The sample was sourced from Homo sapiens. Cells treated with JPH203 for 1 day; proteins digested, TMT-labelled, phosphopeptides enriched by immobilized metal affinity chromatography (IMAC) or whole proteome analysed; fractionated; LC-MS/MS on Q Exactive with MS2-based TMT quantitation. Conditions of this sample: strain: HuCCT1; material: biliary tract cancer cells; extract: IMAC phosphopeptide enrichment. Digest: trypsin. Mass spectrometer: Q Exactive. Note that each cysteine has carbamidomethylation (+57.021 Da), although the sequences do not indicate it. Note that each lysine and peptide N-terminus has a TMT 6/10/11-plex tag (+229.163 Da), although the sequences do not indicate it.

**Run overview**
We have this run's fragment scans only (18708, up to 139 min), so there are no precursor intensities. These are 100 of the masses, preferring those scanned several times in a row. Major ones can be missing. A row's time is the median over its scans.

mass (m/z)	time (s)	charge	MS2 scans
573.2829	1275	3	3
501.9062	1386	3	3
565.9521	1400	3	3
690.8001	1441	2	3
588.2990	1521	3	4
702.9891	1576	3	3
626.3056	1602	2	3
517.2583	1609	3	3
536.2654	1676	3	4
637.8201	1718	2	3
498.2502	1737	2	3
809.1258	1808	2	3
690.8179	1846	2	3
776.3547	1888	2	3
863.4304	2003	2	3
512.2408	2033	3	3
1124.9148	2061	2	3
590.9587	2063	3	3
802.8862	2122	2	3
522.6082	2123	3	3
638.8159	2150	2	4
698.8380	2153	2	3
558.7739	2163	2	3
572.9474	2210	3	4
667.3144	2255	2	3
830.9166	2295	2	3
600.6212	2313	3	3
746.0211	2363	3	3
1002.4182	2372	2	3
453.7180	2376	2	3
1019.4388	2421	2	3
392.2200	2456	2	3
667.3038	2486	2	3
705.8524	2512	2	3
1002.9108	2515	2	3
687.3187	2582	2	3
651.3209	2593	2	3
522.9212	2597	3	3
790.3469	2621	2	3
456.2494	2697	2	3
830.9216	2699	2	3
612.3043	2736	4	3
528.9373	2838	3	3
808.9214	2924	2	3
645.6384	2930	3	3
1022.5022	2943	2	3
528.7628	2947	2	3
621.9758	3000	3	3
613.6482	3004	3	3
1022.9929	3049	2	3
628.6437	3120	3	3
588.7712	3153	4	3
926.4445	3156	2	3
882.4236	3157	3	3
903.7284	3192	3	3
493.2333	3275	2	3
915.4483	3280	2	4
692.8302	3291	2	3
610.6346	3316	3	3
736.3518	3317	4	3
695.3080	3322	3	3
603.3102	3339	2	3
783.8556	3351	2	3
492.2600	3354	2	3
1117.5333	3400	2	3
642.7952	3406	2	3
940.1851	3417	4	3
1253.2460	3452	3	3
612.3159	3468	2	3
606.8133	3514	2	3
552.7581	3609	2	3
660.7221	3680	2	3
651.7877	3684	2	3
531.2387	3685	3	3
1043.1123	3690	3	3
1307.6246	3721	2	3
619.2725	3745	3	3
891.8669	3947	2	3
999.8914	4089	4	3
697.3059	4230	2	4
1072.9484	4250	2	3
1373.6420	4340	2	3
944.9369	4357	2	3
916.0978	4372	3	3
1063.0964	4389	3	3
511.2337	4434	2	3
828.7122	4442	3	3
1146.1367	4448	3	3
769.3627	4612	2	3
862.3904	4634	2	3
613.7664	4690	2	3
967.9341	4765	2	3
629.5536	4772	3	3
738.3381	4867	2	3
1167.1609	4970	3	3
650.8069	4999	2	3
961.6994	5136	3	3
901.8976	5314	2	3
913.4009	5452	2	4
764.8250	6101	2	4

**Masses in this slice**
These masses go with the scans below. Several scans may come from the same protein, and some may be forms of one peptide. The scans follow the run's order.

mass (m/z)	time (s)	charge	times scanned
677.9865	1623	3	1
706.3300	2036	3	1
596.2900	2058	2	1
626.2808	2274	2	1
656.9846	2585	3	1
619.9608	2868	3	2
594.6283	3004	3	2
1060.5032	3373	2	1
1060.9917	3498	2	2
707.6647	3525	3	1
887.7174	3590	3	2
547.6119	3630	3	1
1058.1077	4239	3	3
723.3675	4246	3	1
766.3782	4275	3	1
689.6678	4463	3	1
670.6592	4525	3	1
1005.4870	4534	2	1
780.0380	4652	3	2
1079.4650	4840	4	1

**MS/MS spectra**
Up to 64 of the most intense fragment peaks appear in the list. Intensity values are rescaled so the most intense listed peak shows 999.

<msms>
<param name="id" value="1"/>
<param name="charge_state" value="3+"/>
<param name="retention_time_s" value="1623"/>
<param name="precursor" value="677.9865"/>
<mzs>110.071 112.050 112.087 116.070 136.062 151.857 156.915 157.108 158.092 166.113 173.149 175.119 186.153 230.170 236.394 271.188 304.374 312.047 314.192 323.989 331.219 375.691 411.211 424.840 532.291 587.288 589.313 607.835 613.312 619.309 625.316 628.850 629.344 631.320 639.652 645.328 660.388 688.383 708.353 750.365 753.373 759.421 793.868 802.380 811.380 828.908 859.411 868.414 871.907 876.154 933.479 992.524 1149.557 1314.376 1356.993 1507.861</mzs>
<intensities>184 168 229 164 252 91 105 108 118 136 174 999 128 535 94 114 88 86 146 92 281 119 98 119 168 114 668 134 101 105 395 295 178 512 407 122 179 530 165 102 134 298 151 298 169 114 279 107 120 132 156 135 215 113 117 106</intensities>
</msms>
Peak annotations: 175.119 (y1) | 166.113 (y2^2) | 331.219 (b1) | 532.291 (b4) | 589.313 (b5) | 688.383 (b6) | 759.421 (b7) | 933.479 (b9) | 1149.557 (b11) | 157.108 (y1-18) | 158.092 (y1-17) | 314.192 (y2-17) | 802.380 (b15-98^2) | 660.388 (a6) | 645.328 (parent-98^3) | 112.087 (immonium R-17) | 230.170 (intact tag)
Leading candidate: TGSGGVASSSES[Phospho]NRDRR
Reliability: moderate
Other candidates: TGSGGVASSS[Phospho]ESNRDRR (very weak)

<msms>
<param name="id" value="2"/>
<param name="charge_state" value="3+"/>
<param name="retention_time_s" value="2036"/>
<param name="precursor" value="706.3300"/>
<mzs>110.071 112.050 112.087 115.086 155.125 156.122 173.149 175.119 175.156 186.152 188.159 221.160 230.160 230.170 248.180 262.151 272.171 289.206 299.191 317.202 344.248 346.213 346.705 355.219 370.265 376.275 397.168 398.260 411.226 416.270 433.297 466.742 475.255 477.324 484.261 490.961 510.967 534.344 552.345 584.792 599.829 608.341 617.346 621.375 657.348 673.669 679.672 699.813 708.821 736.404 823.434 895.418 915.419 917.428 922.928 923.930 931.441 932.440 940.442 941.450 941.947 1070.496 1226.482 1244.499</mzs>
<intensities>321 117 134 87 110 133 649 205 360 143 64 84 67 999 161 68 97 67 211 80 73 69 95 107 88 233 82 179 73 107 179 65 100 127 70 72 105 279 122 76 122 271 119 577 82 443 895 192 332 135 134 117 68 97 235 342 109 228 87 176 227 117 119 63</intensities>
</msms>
Peak annotations: 376.275 (y1) | 477.324 (y2) | 534.344 (y3) | 621.375 (y4) | 736.404 (y5) | 823.434 (y6) | 1070.496 (y8) | 397.168 (b1) | 230.160 (y2-18^2) | 398.260 (b2-98) | 346.213 (b4-98^2) | 475.255 (b6-98^2) | 699.813 (b10-98^2) | 673.669 (parent-98^3) | 110.071 (immonium H) | 112.087 (immonium R-17) | 230.170 (intact tag)
Leading candidate: S[Phospho]VHREESCSDSGTK
Reliability: strong

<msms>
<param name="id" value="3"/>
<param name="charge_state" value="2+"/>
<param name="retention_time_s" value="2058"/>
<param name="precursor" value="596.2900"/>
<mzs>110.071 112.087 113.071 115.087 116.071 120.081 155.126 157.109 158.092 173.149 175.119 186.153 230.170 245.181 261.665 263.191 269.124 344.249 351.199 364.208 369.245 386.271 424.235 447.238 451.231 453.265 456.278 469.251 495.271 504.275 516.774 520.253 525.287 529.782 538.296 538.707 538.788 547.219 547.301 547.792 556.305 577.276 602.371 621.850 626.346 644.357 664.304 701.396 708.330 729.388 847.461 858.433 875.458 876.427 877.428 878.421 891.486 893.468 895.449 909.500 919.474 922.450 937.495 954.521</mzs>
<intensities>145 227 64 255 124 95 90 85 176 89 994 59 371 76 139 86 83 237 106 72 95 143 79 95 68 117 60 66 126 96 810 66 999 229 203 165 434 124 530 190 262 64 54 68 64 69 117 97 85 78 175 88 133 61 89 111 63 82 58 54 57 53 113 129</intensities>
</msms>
Peak annotations: 175.119 (y1) | 451.231 (y3) | 386.271 (b1) | 157.109 (y1-18) | 158.092 (y1-17) | 520.253 (y4-98) | 708.330 (y6-98) | 456.278 (b2-17) | 919.474 (b6-98) | 547.301 (parent-98^2) | 112.087 (immonium R-17) | 120.081 (immonium F) | 230.170 (intact tag)
Leading candidate: RSTS[Phospho]FER
Reliability: moderate

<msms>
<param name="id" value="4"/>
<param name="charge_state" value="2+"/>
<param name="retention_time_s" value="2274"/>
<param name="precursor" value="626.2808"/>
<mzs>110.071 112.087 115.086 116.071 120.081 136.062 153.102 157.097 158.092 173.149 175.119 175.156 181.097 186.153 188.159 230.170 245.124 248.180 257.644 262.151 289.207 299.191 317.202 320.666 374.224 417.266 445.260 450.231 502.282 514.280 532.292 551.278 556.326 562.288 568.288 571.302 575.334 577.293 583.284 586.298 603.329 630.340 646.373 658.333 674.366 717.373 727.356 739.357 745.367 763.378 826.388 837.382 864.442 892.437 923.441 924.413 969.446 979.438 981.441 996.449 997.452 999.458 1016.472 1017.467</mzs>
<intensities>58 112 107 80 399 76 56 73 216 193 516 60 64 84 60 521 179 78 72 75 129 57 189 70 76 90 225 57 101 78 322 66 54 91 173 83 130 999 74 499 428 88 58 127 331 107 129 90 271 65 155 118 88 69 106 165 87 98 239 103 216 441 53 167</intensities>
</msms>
Peak annotations: no ion series assigned
Leading candidate: unknown

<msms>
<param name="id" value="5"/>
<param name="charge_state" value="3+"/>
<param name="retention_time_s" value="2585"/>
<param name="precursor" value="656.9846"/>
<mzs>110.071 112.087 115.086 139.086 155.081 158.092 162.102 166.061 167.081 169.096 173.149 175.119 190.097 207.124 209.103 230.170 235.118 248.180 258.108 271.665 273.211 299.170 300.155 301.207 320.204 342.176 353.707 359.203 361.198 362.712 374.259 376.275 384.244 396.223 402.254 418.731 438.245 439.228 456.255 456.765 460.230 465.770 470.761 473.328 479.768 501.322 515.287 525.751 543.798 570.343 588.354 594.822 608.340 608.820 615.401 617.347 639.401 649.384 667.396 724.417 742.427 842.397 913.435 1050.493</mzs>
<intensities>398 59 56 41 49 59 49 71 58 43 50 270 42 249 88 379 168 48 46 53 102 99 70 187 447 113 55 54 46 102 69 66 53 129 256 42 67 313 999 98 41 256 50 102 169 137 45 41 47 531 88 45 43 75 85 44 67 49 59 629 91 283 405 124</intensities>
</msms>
Peak annotations: 175.119 (y1) | 359.203 (y3) | 456.255 (y4) | 842.397 (y8) | 913.435 (y9) | 1050.493 (y10) | 525.751 (y10^2) | 301.207 (b1) | 402.254 (b2) | 501.322 (b3) | 158.092 (y1-17) | 342.176 (y3-17) | 438.245 (y4-18) | 439.228 (y4-17) | 384.244 (b2-18) | 570.343 (b4-98) | 667.396 (b5-98) | 724.417 (b6-98) | 479.768 (b8-98^2) | 515.287 (b9-98^2) | 543.798 (b10-98^2) | 273.211 (a1) | 374.259 (a2) | 473.328 (a3) | 155.081 (int. PG) | 207.124 (int. PH-28) | 209.103 (int. HA) | 235.118 (int. PH) | 258.108 (int. AGE) | 460.230 (int. PGPHA) | 110.071 (immonium H) | 112.087 (immonium R-17) | 230.170 (intact tag)
Leading candidate: ATVS[Phospho]PGPHAGEAEPPSR
Reliability: very strong

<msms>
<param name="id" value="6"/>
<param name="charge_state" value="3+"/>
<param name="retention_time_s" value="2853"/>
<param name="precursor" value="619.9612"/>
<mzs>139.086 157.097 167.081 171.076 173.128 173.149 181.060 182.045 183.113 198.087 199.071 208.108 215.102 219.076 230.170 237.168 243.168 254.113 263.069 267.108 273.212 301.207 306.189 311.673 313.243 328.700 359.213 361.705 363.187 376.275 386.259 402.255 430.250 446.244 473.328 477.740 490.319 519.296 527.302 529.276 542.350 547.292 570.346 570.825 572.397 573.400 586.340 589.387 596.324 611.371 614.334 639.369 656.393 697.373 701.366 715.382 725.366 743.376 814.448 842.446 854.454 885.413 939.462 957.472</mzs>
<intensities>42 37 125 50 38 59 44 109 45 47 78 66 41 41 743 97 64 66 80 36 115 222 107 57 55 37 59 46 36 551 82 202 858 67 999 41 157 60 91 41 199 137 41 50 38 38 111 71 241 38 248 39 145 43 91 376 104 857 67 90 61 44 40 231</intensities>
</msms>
Peak annotations: 376.275 (y1) | 473.328 (y2) | 237.168 (y2^2) | 301.207 (b1) | 430.250 (b2) | 527.302 (b3) | 614.334 (b4) | 743.376 (b5) | 842.446 (b6) | 957.472 (b7) | 542.350 (y3-98) | 656.393 (y4-98) | 328.700 (y4-98^2) | 596.324 (b4-18) | 725.366 (b5-18) | 939.462 (b7-18) | 273.212 (a1) | 402.255 (a2) | 586.340 (a4) | 715.382 (a5) | 814.448 (a6) | 215.102 (int. VD) | 263.069 (int. DM[Oxidation]) | 230.170 (intact tag)
Leading candidate: AEPSEVDM[Oxidation]NS[Phospho]PK
Reliability: very strong

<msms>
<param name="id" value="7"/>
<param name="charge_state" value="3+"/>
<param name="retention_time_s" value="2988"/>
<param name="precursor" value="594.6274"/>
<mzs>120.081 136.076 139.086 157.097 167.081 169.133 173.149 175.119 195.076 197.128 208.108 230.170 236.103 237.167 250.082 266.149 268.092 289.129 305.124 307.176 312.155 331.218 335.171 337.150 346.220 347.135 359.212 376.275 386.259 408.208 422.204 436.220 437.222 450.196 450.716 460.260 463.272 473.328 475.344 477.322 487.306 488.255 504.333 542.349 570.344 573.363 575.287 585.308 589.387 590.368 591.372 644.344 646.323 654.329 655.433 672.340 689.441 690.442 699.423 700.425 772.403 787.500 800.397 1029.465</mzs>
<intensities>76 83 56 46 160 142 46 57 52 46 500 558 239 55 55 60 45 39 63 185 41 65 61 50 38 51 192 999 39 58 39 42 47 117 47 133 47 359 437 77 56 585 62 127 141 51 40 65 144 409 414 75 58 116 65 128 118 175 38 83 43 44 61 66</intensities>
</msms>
Peak annotations: 376.275 (y1) | 473.328 (y2) | 237.167 (y2^2) | 359.212 (b1) | 488.255 (b2) | 585.308 (b3) | 672.340 (b4) | 800.397 (b5) | 1029.465 (b7) | 542.349 (y3-98) | 312.155 (y3-17^2) | 655.433 (y4-98) | 654.329 (b4-18) | 331.218 (a1) | 460.260 (a2) | 644.344 (a4) | 772.403 (a5) | 230.170 (intact tag)
Leading candidate: EEPSQNDIS[Phospho]PK
Reliability: very strong

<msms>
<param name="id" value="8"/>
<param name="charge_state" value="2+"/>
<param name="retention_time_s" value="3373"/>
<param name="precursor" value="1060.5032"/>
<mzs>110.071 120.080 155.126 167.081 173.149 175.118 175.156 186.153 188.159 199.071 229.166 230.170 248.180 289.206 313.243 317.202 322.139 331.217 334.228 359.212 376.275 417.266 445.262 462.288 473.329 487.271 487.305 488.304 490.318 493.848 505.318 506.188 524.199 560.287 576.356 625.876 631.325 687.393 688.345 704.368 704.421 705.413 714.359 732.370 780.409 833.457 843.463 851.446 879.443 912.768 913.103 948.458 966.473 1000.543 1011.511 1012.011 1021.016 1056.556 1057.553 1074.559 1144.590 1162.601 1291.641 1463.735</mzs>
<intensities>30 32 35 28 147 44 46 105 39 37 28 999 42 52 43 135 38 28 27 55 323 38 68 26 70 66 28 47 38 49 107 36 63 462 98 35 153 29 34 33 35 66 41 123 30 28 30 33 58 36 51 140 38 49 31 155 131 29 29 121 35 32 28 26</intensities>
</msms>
Peak annotations: 376.275 (y1) | 505.318 (y2) | 576.356 (y3) | 704.421 (y4) | 833.457 (y5) | 1074.559 (y8) | 317.202 (b1) | 445.262 (b2) | 560.287 (b3) | 631.325 (b4) | 732.370 (b5) | 879.443 (b6) | 487.305 (y2-18) | 687.393 (y4-17) | 1056.556 (y8-18) | 714.359 (b5-18) | 948.458 (b7-98) | 289.206 (a1) | 417.266 (a2) | 851.446 (a6) | 1011.511 (parent-98^2) | 120.080 (immonium F) | 230.170 (intact tag) | 1057.553 (y8-18 iso1)
Leading candidate: SQDATFS[Phospho]PGSEQAEK
Reliability: very strong

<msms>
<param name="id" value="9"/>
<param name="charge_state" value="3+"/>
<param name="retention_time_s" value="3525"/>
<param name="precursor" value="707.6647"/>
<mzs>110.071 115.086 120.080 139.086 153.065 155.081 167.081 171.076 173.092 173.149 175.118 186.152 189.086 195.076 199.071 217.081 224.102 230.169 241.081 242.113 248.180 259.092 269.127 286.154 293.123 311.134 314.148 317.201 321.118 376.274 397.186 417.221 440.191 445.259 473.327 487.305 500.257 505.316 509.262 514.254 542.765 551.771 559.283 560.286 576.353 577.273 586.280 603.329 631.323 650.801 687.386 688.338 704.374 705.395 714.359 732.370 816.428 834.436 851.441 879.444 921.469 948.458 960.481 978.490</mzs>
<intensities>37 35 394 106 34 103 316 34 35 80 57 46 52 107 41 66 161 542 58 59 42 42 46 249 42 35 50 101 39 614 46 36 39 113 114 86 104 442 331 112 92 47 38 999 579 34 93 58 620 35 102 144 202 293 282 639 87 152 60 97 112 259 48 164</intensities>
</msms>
Compared with scan 8, this peptide measures about 0.98 Da heavier. Recurring here: scan 8's b2, b3, b4, b5, b6, y1, y2 and y3. Moved by the same mass: that scan's y4 to 705.395, y5 to 834.436.
Peak annotations: 376.274 (y1) | 505.316 (y2) | 576.353 (y3) | 705.395 (y4) | 834.436 (y5) | 317.201 (b1) | 445.259 (b2) | 560.286 (b3) | 631.323 (b4) | 732.370 (b5) | 879.444 (b6) | 487.305 (y2-18) | 687.386 (y4-18) | 816.428 (y5-18) | 960.481 (y7-98) | 714.359 (b5-18) | 948.458 (b7-18) | 603.329 (a4) | 704.374 (a5) | 851.441 (a6) | 155.081 (int. PG) | 173.092 (int. AT) | 224.102 (int. SPG-18) | 241.081 (int. EQ[Deamidated]-18) | 242.113 (int. SPG) | 259.092 (int. EQ[Deamidated]) | 120.080 (immonium F) | 230.169 (intact tag)
Leading candidate: SQDATFSPGS[Phospho]EQ[Deamidated]AEK
Reliability: strong

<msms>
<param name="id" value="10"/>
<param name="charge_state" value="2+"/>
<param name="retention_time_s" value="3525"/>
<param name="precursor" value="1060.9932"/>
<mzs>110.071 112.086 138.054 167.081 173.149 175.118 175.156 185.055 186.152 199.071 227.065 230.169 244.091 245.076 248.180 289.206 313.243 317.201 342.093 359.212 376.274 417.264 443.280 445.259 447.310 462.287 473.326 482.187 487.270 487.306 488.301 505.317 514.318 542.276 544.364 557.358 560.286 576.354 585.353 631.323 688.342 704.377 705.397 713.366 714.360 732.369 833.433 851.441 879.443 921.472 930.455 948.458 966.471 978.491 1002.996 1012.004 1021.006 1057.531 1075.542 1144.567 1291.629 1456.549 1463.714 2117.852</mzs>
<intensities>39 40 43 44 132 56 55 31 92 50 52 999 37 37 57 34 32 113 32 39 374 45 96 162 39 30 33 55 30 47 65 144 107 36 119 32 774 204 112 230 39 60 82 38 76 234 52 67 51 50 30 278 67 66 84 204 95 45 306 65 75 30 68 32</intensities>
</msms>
The same neutral mass as scan 9, in a different charge state and at about the same time. Recurring here: that scan's b3, b4, b5, b6, y1, y2, y3 and y4.
Peak annotations: 376.274 (y1) | 505.317 (y2) | 576.354 (y3) | 705.397 (y4) | 317.201 (b1) | 445.259 (b2) | 560.286 (b3) | 631.323 (b4) | 732.369 (b5) | 879.443 (b6) | 966.471 (b7) | 487.306 (y2-18) | 1057.531 (y8-98) | 1144.567 (y9-98) | 1291.629 (y10-98) | 1463.714 (y12-98) | 542.276 (b3-18) | 714.360 (b5-18) | 948.458 (b7-18) | 289.206 (a1) | 417.264 (a2) | 704.377 (a5) | 851.441 (a6) | 1012.004 (parent-98^2) | 244.091 (int. QD) | 230.169 (intact tag)
Leading candidate: SQDATFSPGS[Phospho]EQ[Deamidated]AEK
Reliability: strong

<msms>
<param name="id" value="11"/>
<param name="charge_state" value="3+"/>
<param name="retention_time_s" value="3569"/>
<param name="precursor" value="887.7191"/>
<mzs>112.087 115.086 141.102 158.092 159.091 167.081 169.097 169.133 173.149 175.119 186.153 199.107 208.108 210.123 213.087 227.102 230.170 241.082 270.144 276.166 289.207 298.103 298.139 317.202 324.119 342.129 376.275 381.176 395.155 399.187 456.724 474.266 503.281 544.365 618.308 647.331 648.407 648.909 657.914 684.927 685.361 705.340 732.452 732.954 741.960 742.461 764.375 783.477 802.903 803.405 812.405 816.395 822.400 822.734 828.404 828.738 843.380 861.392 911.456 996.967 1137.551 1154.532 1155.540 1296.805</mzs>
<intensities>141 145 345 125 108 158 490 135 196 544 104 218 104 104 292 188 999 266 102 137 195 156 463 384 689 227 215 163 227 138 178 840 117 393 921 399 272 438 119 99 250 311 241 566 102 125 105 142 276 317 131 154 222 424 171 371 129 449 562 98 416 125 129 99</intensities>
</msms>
Peak annotations: 175.119 (y1) | 276.166 (y2) | 474.266 (y4) | 317.202 (b1) | 503.281 (b2) | 618.308 (b3) | 705.340 (b4) | 158.092 (y1-17) | 685.361 (y7-98) | 911.456 (y9-98) | 1137.551 (y11-98) | 647.331 (y12-98^2) | 802.903 (y15-98^2) | 843.380 (y15-17^2) | 861.392 (b6-98) | 289.207 (a1) | 298.139 (int. PEA) | 112.087 (immonium R-17) | 159.091 (immonium W) | 230.170 (intact tag) | 803.405 (y15-98^2 iso1)
Leading candidate: SWDSSS[Phospho]PVDRPEPEAAS[Phospho]PTTR
Reliability: moderate
Other candidates: SWDSS[Phospho]SPVDRPEPEAAS[Phospho]PTTR (very weak)

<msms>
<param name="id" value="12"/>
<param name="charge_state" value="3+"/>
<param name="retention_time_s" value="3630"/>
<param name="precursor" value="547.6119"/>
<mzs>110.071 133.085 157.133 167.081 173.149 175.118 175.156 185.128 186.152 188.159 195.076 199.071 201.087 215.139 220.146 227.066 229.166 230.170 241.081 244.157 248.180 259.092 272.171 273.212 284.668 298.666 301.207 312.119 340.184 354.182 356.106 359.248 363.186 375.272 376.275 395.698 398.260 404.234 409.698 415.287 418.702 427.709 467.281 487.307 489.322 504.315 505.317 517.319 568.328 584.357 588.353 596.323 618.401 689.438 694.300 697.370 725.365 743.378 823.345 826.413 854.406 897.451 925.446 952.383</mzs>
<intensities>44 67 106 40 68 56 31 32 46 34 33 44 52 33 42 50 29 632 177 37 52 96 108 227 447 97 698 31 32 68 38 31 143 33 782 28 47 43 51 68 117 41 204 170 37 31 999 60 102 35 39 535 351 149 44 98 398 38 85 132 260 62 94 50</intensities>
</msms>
Peak annotations: 376.275 (y1) | 505.317 (y2) | 618.401 (y3) | 689.438 (y4) | 301.207 (b1) | 398.260 (b2) | 694.300 (b4) | 823.345 (b5) | 952.383 (b6) | 359.248 (y1-17) | 487.307 (y2-18) | 244.157 (y2-18^2) | 467.281 (b3-98) | 596.323 (b4-98) | 725.365 (b5-98) | 854.406 (b6-98) | 925.446 (b7-98) | 273.212 (a1) | 157.133 (int. AL-28) | 185.128 (int. AL) | 201.087 (int. EA) | 241.081 (int. EE-18) | 259.092 (int. EE) | 230.170 (intact tag)
Leading candidate: APS[Phospho]EEEALEK
Reliability: very strong

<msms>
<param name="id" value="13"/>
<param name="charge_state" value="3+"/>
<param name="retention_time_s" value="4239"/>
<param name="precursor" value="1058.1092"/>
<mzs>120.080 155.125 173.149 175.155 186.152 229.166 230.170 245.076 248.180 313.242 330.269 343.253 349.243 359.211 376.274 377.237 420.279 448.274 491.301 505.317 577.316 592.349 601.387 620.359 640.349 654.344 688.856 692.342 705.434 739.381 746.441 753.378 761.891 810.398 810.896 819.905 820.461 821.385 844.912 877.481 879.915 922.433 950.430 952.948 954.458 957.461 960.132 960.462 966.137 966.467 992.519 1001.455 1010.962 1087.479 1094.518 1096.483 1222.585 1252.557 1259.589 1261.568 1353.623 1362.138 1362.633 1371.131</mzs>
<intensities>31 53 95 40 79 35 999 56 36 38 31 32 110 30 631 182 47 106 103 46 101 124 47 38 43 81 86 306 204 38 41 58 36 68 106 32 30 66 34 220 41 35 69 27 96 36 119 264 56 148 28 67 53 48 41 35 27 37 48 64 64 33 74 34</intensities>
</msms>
Peak annotations: no ion series assigned
Leading candidate: unknown

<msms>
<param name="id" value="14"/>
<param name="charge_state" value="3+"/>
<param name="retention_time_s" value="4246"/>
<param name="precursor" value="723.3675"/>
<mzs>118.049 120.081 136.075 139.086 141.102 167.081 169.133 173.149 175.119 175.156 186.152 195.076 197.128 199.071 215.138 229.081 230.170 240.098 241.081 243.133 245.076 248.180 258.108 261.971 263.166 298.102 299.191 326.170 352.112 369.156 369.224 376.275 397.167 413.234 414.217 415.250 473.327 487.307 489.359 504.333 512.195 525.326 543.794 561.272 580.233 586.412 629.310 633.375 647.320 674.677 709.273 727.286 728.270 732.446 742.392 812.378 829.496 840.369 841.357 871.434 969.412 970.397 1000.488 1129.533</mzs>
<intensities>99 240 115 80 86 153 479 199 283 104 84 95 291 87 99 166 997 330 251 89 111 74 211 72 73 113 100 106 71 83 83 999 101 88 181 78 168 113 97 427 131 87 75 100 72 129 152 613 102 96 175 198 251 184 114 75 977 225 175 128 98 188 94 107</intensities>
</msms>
Peak annotations: 376.275 (y1) | 504.333 (y2) | 633.375 (y3) | 732.446 (y4) | 829.496 (y5) | 415.250 (y5^2) | 397.167 (b1) | 727.286 (b4) | 840.369 (b5) | 969.412 (b6) | 487.307 (y2-17) | 413.234 (b2-98) | 580.233 (b3-18) | 629.310 (b4-98) | 709.273 (b4-18) | 742.392 (b5-98) | 871.434 (b6-98) | 812.378 (a5) | 326.170 (int. PVE) | 230.170 (intact tag)
Leading candidate: S[Phospho]NSEIEQEIPVEQK
Reliability: strong

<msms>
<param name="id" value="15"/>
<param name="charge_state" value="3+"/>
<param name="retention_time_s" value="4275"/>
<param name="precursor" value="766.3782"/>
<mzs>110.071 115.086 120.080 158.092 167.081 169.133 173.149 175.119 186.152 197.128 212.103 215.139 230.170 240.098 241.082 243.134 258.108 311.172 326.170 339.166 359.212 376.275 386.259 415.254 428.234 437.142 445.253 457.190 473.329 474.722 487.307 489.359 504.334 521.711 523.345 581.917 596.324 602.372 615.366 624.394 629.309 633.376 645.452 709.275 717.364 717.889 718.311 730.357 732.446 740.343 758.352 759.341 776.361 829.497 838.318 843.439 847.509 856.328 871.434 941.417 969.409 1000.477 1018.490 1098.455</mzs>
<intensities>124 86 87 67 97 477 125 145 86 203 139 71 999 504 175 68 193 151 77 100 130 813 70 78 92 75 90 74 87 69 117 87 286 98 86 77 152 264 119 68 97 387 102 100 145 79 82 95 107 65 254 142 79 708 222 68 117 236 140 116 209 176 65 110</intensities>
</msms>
Compared with scan 14, this peptide measures about 129.03 Da heavier. The peaks in common include scan 14's y1, y2, y3, y4, y5 and y5^2. Moved by the same mass: scan 14's b4 to 856.328 (b5 here), b5 to 969.409 (b6 here), b6 to 1098.455 (b7 here).
Peak annotations: 376.275 (y1) | 504.334 (y2) | 633.376 (y3) | 732.446 (y4) | 829.497 (y5) | 415.254 (y5^2) | 359.212 (b1) | 856.328 (b5) | 969.409 (b6) | 1098.455 (b7) | 487.307 (y2-17) | 615.366 (y3-18) | 428.234 (b2-98) | 629.309 (b4-98) | 709.275 (b4-18) | 758.352 (b5-98) | 838.318 (b5-18) | 871.434 (b6-98) | 1000.477 (b7-98) | 941.417 (a6) | 169.133 (int. PV-28) | 197.128 (int. PV) | 215.139 (int. EI-28) | 240.098 (int. EQ-18) | 243.134 (int. EI) | 258.108 (int. EQ) | 326.170 (int. PVE) | 230.170 (intact tag)
Leading candidate: ES[Phospho]NSEIEQEIPVEQK
Reliability: strong

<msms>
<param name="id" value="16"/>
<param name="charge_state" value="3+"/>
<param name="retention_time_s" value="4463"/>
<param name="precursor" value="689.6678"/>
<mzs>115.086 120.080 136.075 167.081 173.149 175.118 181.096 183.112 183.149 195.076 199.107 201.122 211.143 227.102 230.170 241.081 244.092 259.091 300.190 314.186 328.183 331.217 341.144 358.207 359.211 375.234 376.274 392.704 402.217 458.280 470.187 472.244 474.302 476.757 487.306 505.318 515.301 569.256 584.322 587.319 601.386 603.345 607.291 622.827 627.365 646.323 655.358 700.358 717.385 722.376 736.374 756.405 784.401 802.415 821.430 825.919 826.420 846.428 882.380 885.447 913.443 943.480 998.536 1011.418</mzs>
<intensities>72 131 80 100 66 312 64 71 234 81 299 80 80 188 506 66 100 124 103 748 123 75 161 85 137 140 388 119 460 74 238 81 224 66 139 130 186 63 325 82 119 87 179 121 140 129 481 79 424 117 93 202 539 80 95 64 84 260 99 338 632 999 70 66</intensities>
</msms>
Peak annotations: 175.118 (y1) | 375.234 (y3) | 474.302 (y4) | 603.345 (y5) | 717.385 (y6) | 846.428 (y7) | 943.480 (y8) | 472.244 (y8^2) | 402.217 (b2) | 515.301 (b3) | 882.380 (b6) | 1011.418 (b7) | 358.207 (y3-17) | 700.358 (y6-17) | 584.322 (b4-98) | 655.358 (b5-98) | 784.401 (b6-98) | 913.443 (b7-98) | 487.306 (a3) | 183.112 (int. SL-18) | 183.149 (int. IP-28) | 199.107 (int. PE-28) | 201.122 (int. SL) | 211.143 (int. IP) | 227.102 (int. PE) | 241.081 (int. EE-18) | 244.092 (int. EN) | 259.091 (int. EE) | 300.190 (int. VSL) | 341.144 (int. PEN) | 470.187 (int. PENE) | 569.256 (int. PENEV) | 230.170 (intact tag)
Leading candidate: GDLS[Phospho]AEEIPENEVSLR
Reliability: very strong

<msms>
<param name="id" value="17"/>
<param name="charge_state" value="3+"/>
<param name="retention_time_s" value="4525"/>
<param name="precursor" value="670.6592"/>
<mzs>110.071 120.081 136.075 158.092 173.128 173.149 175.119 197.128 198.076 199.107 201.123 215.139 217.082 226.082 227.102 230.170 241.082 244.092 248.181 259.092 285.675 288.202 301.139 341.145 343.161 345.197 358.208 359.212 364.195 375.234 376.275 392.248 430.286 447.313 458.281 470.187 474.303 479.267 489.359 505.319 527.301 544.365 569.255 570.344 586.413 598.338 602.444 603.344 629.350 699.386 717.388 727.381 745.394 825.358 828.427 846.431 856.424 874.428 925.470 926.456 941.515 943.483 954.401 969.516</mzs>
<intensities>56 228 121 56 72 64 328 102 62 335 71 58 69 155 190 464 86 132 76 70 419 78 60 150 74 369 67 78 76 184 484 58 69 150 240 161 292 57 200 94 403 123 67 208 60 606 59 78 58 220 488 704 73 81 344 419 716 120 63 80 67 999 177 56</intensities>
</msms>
Compared with scan 16, the neutral mass is about 57.03 Da lighter. The peaks in common include scan 16's y1, y3, y4, y5, y6, y7 and y8. Shifted by that mass: scan 16's b2 to 345.197 (b1 here), b3 to 458.281 (b2 here), b6 to 825.358 (b5 here), b7 to 954.401 (b6 here).
Peak annotations: 175.119 (y1) | 288.202 (y2) | 375.234 (y3) | 474.303 (y4) | 603.344 (y5) | 717.388 (y6) | 846.431 (y7) | 943.483 (y8) | 345.197 (b1) | 458.281 (b2) | 825.358 (b5) | 954.401 (b6) | 158.092 (y1-17) | 358.208 (y3-17) | 828.427 (y7-18) | 925.470 (y8-18) | 926.456 (y8-17) | 527.301 (b3-98) | 598.338 (b4-98) | 727.381 (b5-98) | 856.424 (b6-98) | 969.516 (b7-98) | 430.286 (a2) | 173.128 (int. SL-28) | 199.107 (int. PE-28) | 201.123 (int. SL) | 226.082 (int. EN-18) | 227.102 (int. PE) | 241.082 (int. EE-18) | 244.092 (int. EN) | 259.092 (int. EE) | 341.145 (int. PEN) | 343.161 (int. NEV) | 470.187 (int. PENE) | 569.255 (int. PENEV) | 230.170 (intact tag)
Leading candidate: DLS[Phospho]AEEIPENEVSLR
Reliability: very strong

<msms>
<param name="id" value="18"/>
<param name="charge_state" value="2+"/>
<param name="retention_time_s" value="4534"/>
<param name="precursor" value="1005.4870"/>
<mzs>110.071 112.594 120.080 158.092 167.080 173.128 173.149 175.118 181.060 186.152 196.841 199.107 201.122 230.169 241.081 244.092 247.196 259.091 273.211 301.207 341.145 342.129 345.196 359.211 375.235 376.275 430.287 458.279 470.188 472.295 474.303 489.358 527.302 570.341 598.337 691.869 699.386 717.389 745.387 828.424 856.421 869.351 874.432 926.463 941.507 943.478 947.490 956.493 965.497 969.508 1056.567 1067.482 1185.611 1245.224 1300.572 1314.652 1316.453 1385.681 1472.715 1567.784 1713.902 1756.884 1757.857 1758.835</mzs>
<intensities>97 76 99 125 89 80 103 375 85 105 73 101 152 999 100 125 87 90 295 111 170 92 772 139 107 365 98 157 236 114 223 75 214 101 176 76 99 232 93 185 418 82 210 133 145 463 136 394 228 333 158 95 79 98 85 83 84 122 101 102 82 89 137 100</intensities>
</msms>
The same neutral mass as scan 17, at another charge and at about the same time. Recurring here: scan 17's b1, b2, y1, y3, y4, y6 and y8.
Peak annotations: 175.118 (y1) | 375.235 (y3) | 474.303 (y4) | 717.389 (y6) | 943.478 (y8) | 1056.567 (y9) | 1185.611 (y10) | 1314.652 (y11) | 1385.681 (y12) | 345.196 (b1) | 458.279 (b2) | 1067.482 (b7) | 158.092 (y1-17) | 699.386 (y6-18) | 828.424 (y7-18) | 926.463 (y8-17) | 1567.784 (y14-98) | 527.302 (b3-98) | 598.337 (b4-98) | 856.421 (b6-98) | 969.508 (b7-98) | 430.287 (a2) | 956.493 (parent-98^2) | 173.128 (int. SL-28) | 201.122 (int. SL) | 241.081 (int. EE-18) | 244.092 (int. EN) | 259.091 (int. EE) | 341.145 (int. PEN) | 470.188 (int. PENE) | 230.169 (intact tag)
Leading candidate: DLS[Phospho]AEEIPENEVSLR
Reliability: very strong

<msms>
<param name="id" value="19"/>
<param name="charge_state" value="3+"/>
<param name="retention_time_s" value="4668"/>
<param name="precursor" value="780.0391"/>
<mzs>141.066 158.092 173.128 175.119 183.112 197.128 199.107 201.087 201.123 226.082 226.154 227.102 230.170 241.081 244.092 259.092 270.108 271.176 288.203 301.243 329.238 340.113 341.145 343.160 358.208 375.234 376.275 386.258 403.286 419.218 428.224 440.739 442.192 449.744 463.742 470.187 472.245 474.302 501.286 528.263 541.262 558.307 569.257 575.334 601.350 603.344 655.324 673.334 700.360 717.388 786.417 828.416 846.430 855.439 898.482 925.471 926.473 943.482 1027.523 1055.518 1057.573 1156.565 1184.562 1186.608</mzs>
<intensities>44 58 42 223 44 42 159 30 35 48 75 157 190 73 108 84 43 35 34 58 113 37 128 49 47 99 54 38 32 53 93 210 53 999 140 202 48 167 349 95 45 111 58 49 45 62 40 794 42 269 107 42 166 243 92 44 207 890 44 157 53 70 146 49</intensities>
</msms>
Against scan 16, the neutral mass is about 271.11 Da heavier. The peaks in common include scan 16's y1, y3, y4, y5, y6, y7, y8 and y8^2. Shifted by that mass: scan 16's b2 to 673.334 (b5 here), b3 to 786.417 (b6 here).
Peak annotations: 175.119 (y1) | 288.203 (y2) | 375.234 (y3) | 474.302 (y4) | 603.344 (y5) | 717.388 (y6) | 846.430 (y7) | 943.482 (y8) | 472.245 (y8^2) | 329.238 (b1) | 386.258 (b2) | 501.286 (b3) | 558.307 (b4) | 673.334 (b5) | 786.417 (b6) | 158.092 (y1-17) | 271.176 (y2-17) | 358.208 (y3-17) | 700.360 (y6-17) | 828.416 (y7-18) | 925.471 (y8-18) | 655.324 (b5-18) | 855.439 (b7-98) | 926.473 (b8-98) | 1055.518 (b9-98) | 1184.562 (b10-98) | 301.243 (a1) | 173.128 (int. SL-28) | 183.112 (int. SL-18) | 199.107 (int. PE-28) | 201.087 (int. AE) | 201.123 (int. SL) | 226.082 (int. EN-18) | 227.102 (int. PE) | 241.081 (int. EE-18) | 244.092 (int. EN) | 259.092 (int. EE) | 341.145 (int. PEN) | 343.160 (int. NEV) | 470.187 (int. PENE) | 569.257 (int. PENEV) | 230.170 (intact tag)
Leading candidate: VGDGDLS[Phospho]AEEIPENEVSLR
Reliability: very strong

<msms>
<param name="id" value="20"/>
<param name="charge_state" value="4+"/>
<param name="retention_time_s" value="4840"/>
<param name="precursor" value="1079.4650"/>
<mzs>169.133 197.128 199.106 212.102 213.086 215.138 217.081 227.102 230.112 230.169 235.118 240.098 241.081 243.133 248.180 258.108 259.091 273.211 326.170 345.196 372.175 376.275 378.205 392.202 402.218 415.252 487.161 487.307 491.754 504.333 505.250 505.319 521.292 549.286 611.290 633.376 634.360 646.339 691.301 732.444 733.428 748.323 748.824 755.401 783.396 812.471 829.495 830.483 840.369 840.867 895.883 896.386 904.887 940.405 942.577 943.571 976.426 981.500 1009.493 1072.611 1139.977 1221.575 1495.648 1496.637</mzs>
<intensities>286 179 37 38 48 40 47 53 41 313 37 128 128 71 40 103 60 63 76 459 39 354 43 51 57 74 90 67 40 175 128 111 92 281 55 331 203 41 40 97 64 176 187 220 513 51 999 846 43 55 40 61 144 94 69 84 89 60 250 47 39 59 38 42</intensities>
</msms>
Peak annotations: 376.275 (y1) | 504.333 (y2) | 633.376 (y3) | 732.444 (y4) | 829.495 (y5) | 415.252 (y5^2) | 942.577 (y6) | 345.196 (b1) | 402.218 (b2) | 549.286 (b3) | 646.339 (b4) | 783.396 (b5) | 392.202 (b5^2) | 1009.493 (b7) | 505.250 (b7^2) | 1221.575 (b9) | 611.290 (b9^2) | 691.301 (b10^2) | 1495.648 (b11) | 748.323 (b11^2) | 487.307 (y2-17) | 812.471 (y5-17) | 895.883 (b14-98^2) | 521.292 (a3) | 755.401 (a5) | 981.500 (a7) | 169.133 (int. PV-28) | 197.128 (int. PV) | 199.106 (int. PE-28) | 212.102 (int. NP) | 213.086 (int. PD) | 215.138 (int. EI-28) | 217.081 (int. SE) | 227.102 (int. PE) | 230.112 (int. AAS) | 235.118 (int. PH) | 240.098 (int. EQ-18) | 241.081 (int. EE-18) | 243.133 (int. EI) | 258.108 (int. EQ) | 259.091 (int. EE) | 326.170 (int. PVE) | 372.175 (int. EIE) | 487.161 (int. PDCN) | 230.169 (intact tag) | 748.824 (b11^2 iso1) | 896.386 (b14-98^2 iso1)
Leading candidate: N[Deamidated]GFPHPEPDCNPS[Phospho]EAASEESNS[Phospho]EIEQEIPVEQK via the M+1 peak
Reliability: strong

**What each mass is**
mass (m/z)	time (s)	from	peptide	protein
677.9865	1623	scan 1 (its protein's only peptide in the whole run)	TGSGGVASSSES[Phospho]NRDRR (site uncertain)	SF3A2 (rests on one peptide)
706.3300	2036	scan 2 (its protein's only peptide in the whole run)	S[Phospho]VHREESCSDSGTK	CAMSAP1 (rests on one peptide)
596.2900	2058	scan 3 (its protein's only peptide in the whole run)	RSTS[Phospho]FER (uncertain)	EPB41L5, if the peptide is right (rests on one peptide)
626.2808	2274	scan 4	unlabelled	-
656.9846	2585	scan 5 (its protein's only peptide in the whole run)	ATVS[Phospho]PGPHAGEAEPPSR	PER2 (rests on one peptide)
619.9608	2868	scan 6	AEPSEVDM[Oxidation]NS[Phospho]PK	DDX21
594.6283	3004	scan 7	EEPSQNDIS[Phospho]PK	DDX21
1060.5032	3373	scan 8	SQDATFS[Phospho]PGSEQAEK	ZC3HC1
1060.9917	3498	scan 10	SQDATFSPGS[Phospho]EQ[Deamidated]AEK	ZC3HC1
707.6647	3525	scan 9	SQDATFSPGS[Phospho]EQ[Deamidated]AEK	ZC3HC1
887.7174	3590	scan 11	SWDSSS[Phospho]PVDRPEPEAAS[Phospho]PTTR (site uncertain)	ZC3HC1
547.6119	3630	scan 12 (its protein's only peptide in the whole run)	APS[Phospho]EEEALEK	DHX34 (rests on one peptide)
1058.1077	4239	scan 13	unlabelled	-
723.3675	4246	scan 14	S[Phospho]NSEIEQEIPVEQK	DDX21
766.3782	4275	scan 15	ES[Phospho]NSEIEQEIPVEQK	DDX21
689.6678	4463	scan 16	GDLS[Phospho]AEEIPENEVSLR	RRP1B
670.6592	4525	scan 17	DLS[Phospho]AEEIPENEVSLR	RRP1B
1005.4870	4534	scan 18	DLS[Phospho]AEEIPENEVSLR	RRP1B
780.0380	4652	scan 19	VGDGDLS[Phospho]AEEIPENEVSLR	RRP1B
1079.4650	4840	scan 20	N[Deamidated]GFPHPEPDCNPS[Phospho]EAASEESNS[Phospho]EIEQEIPVEQK via the M+1 peak	DDX21

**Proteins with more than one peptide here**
- Scans 6, 7, 14, 15 and 20: 5 peptides of Nucleolar RNA helicase 2 (DDX21, Q9NR30). These scans cover residues 62-73, 81-91 and 152-184 of its 783 residues.
- Scans 8, 9, 10 and 11: 2 peptides of Zinc finger C3HC-type protein 1 (ZC3HC1, Q86WB0). These scans cover residues 329-343 and 354-374 of its 502 residues.
- Scans 16, 17, 18 and 19: 3 peptides of Ribosomal RNA processing protein 1 homolog B (RRP1B, Q14684). These scans cover residues 239-257 of its 758 residues.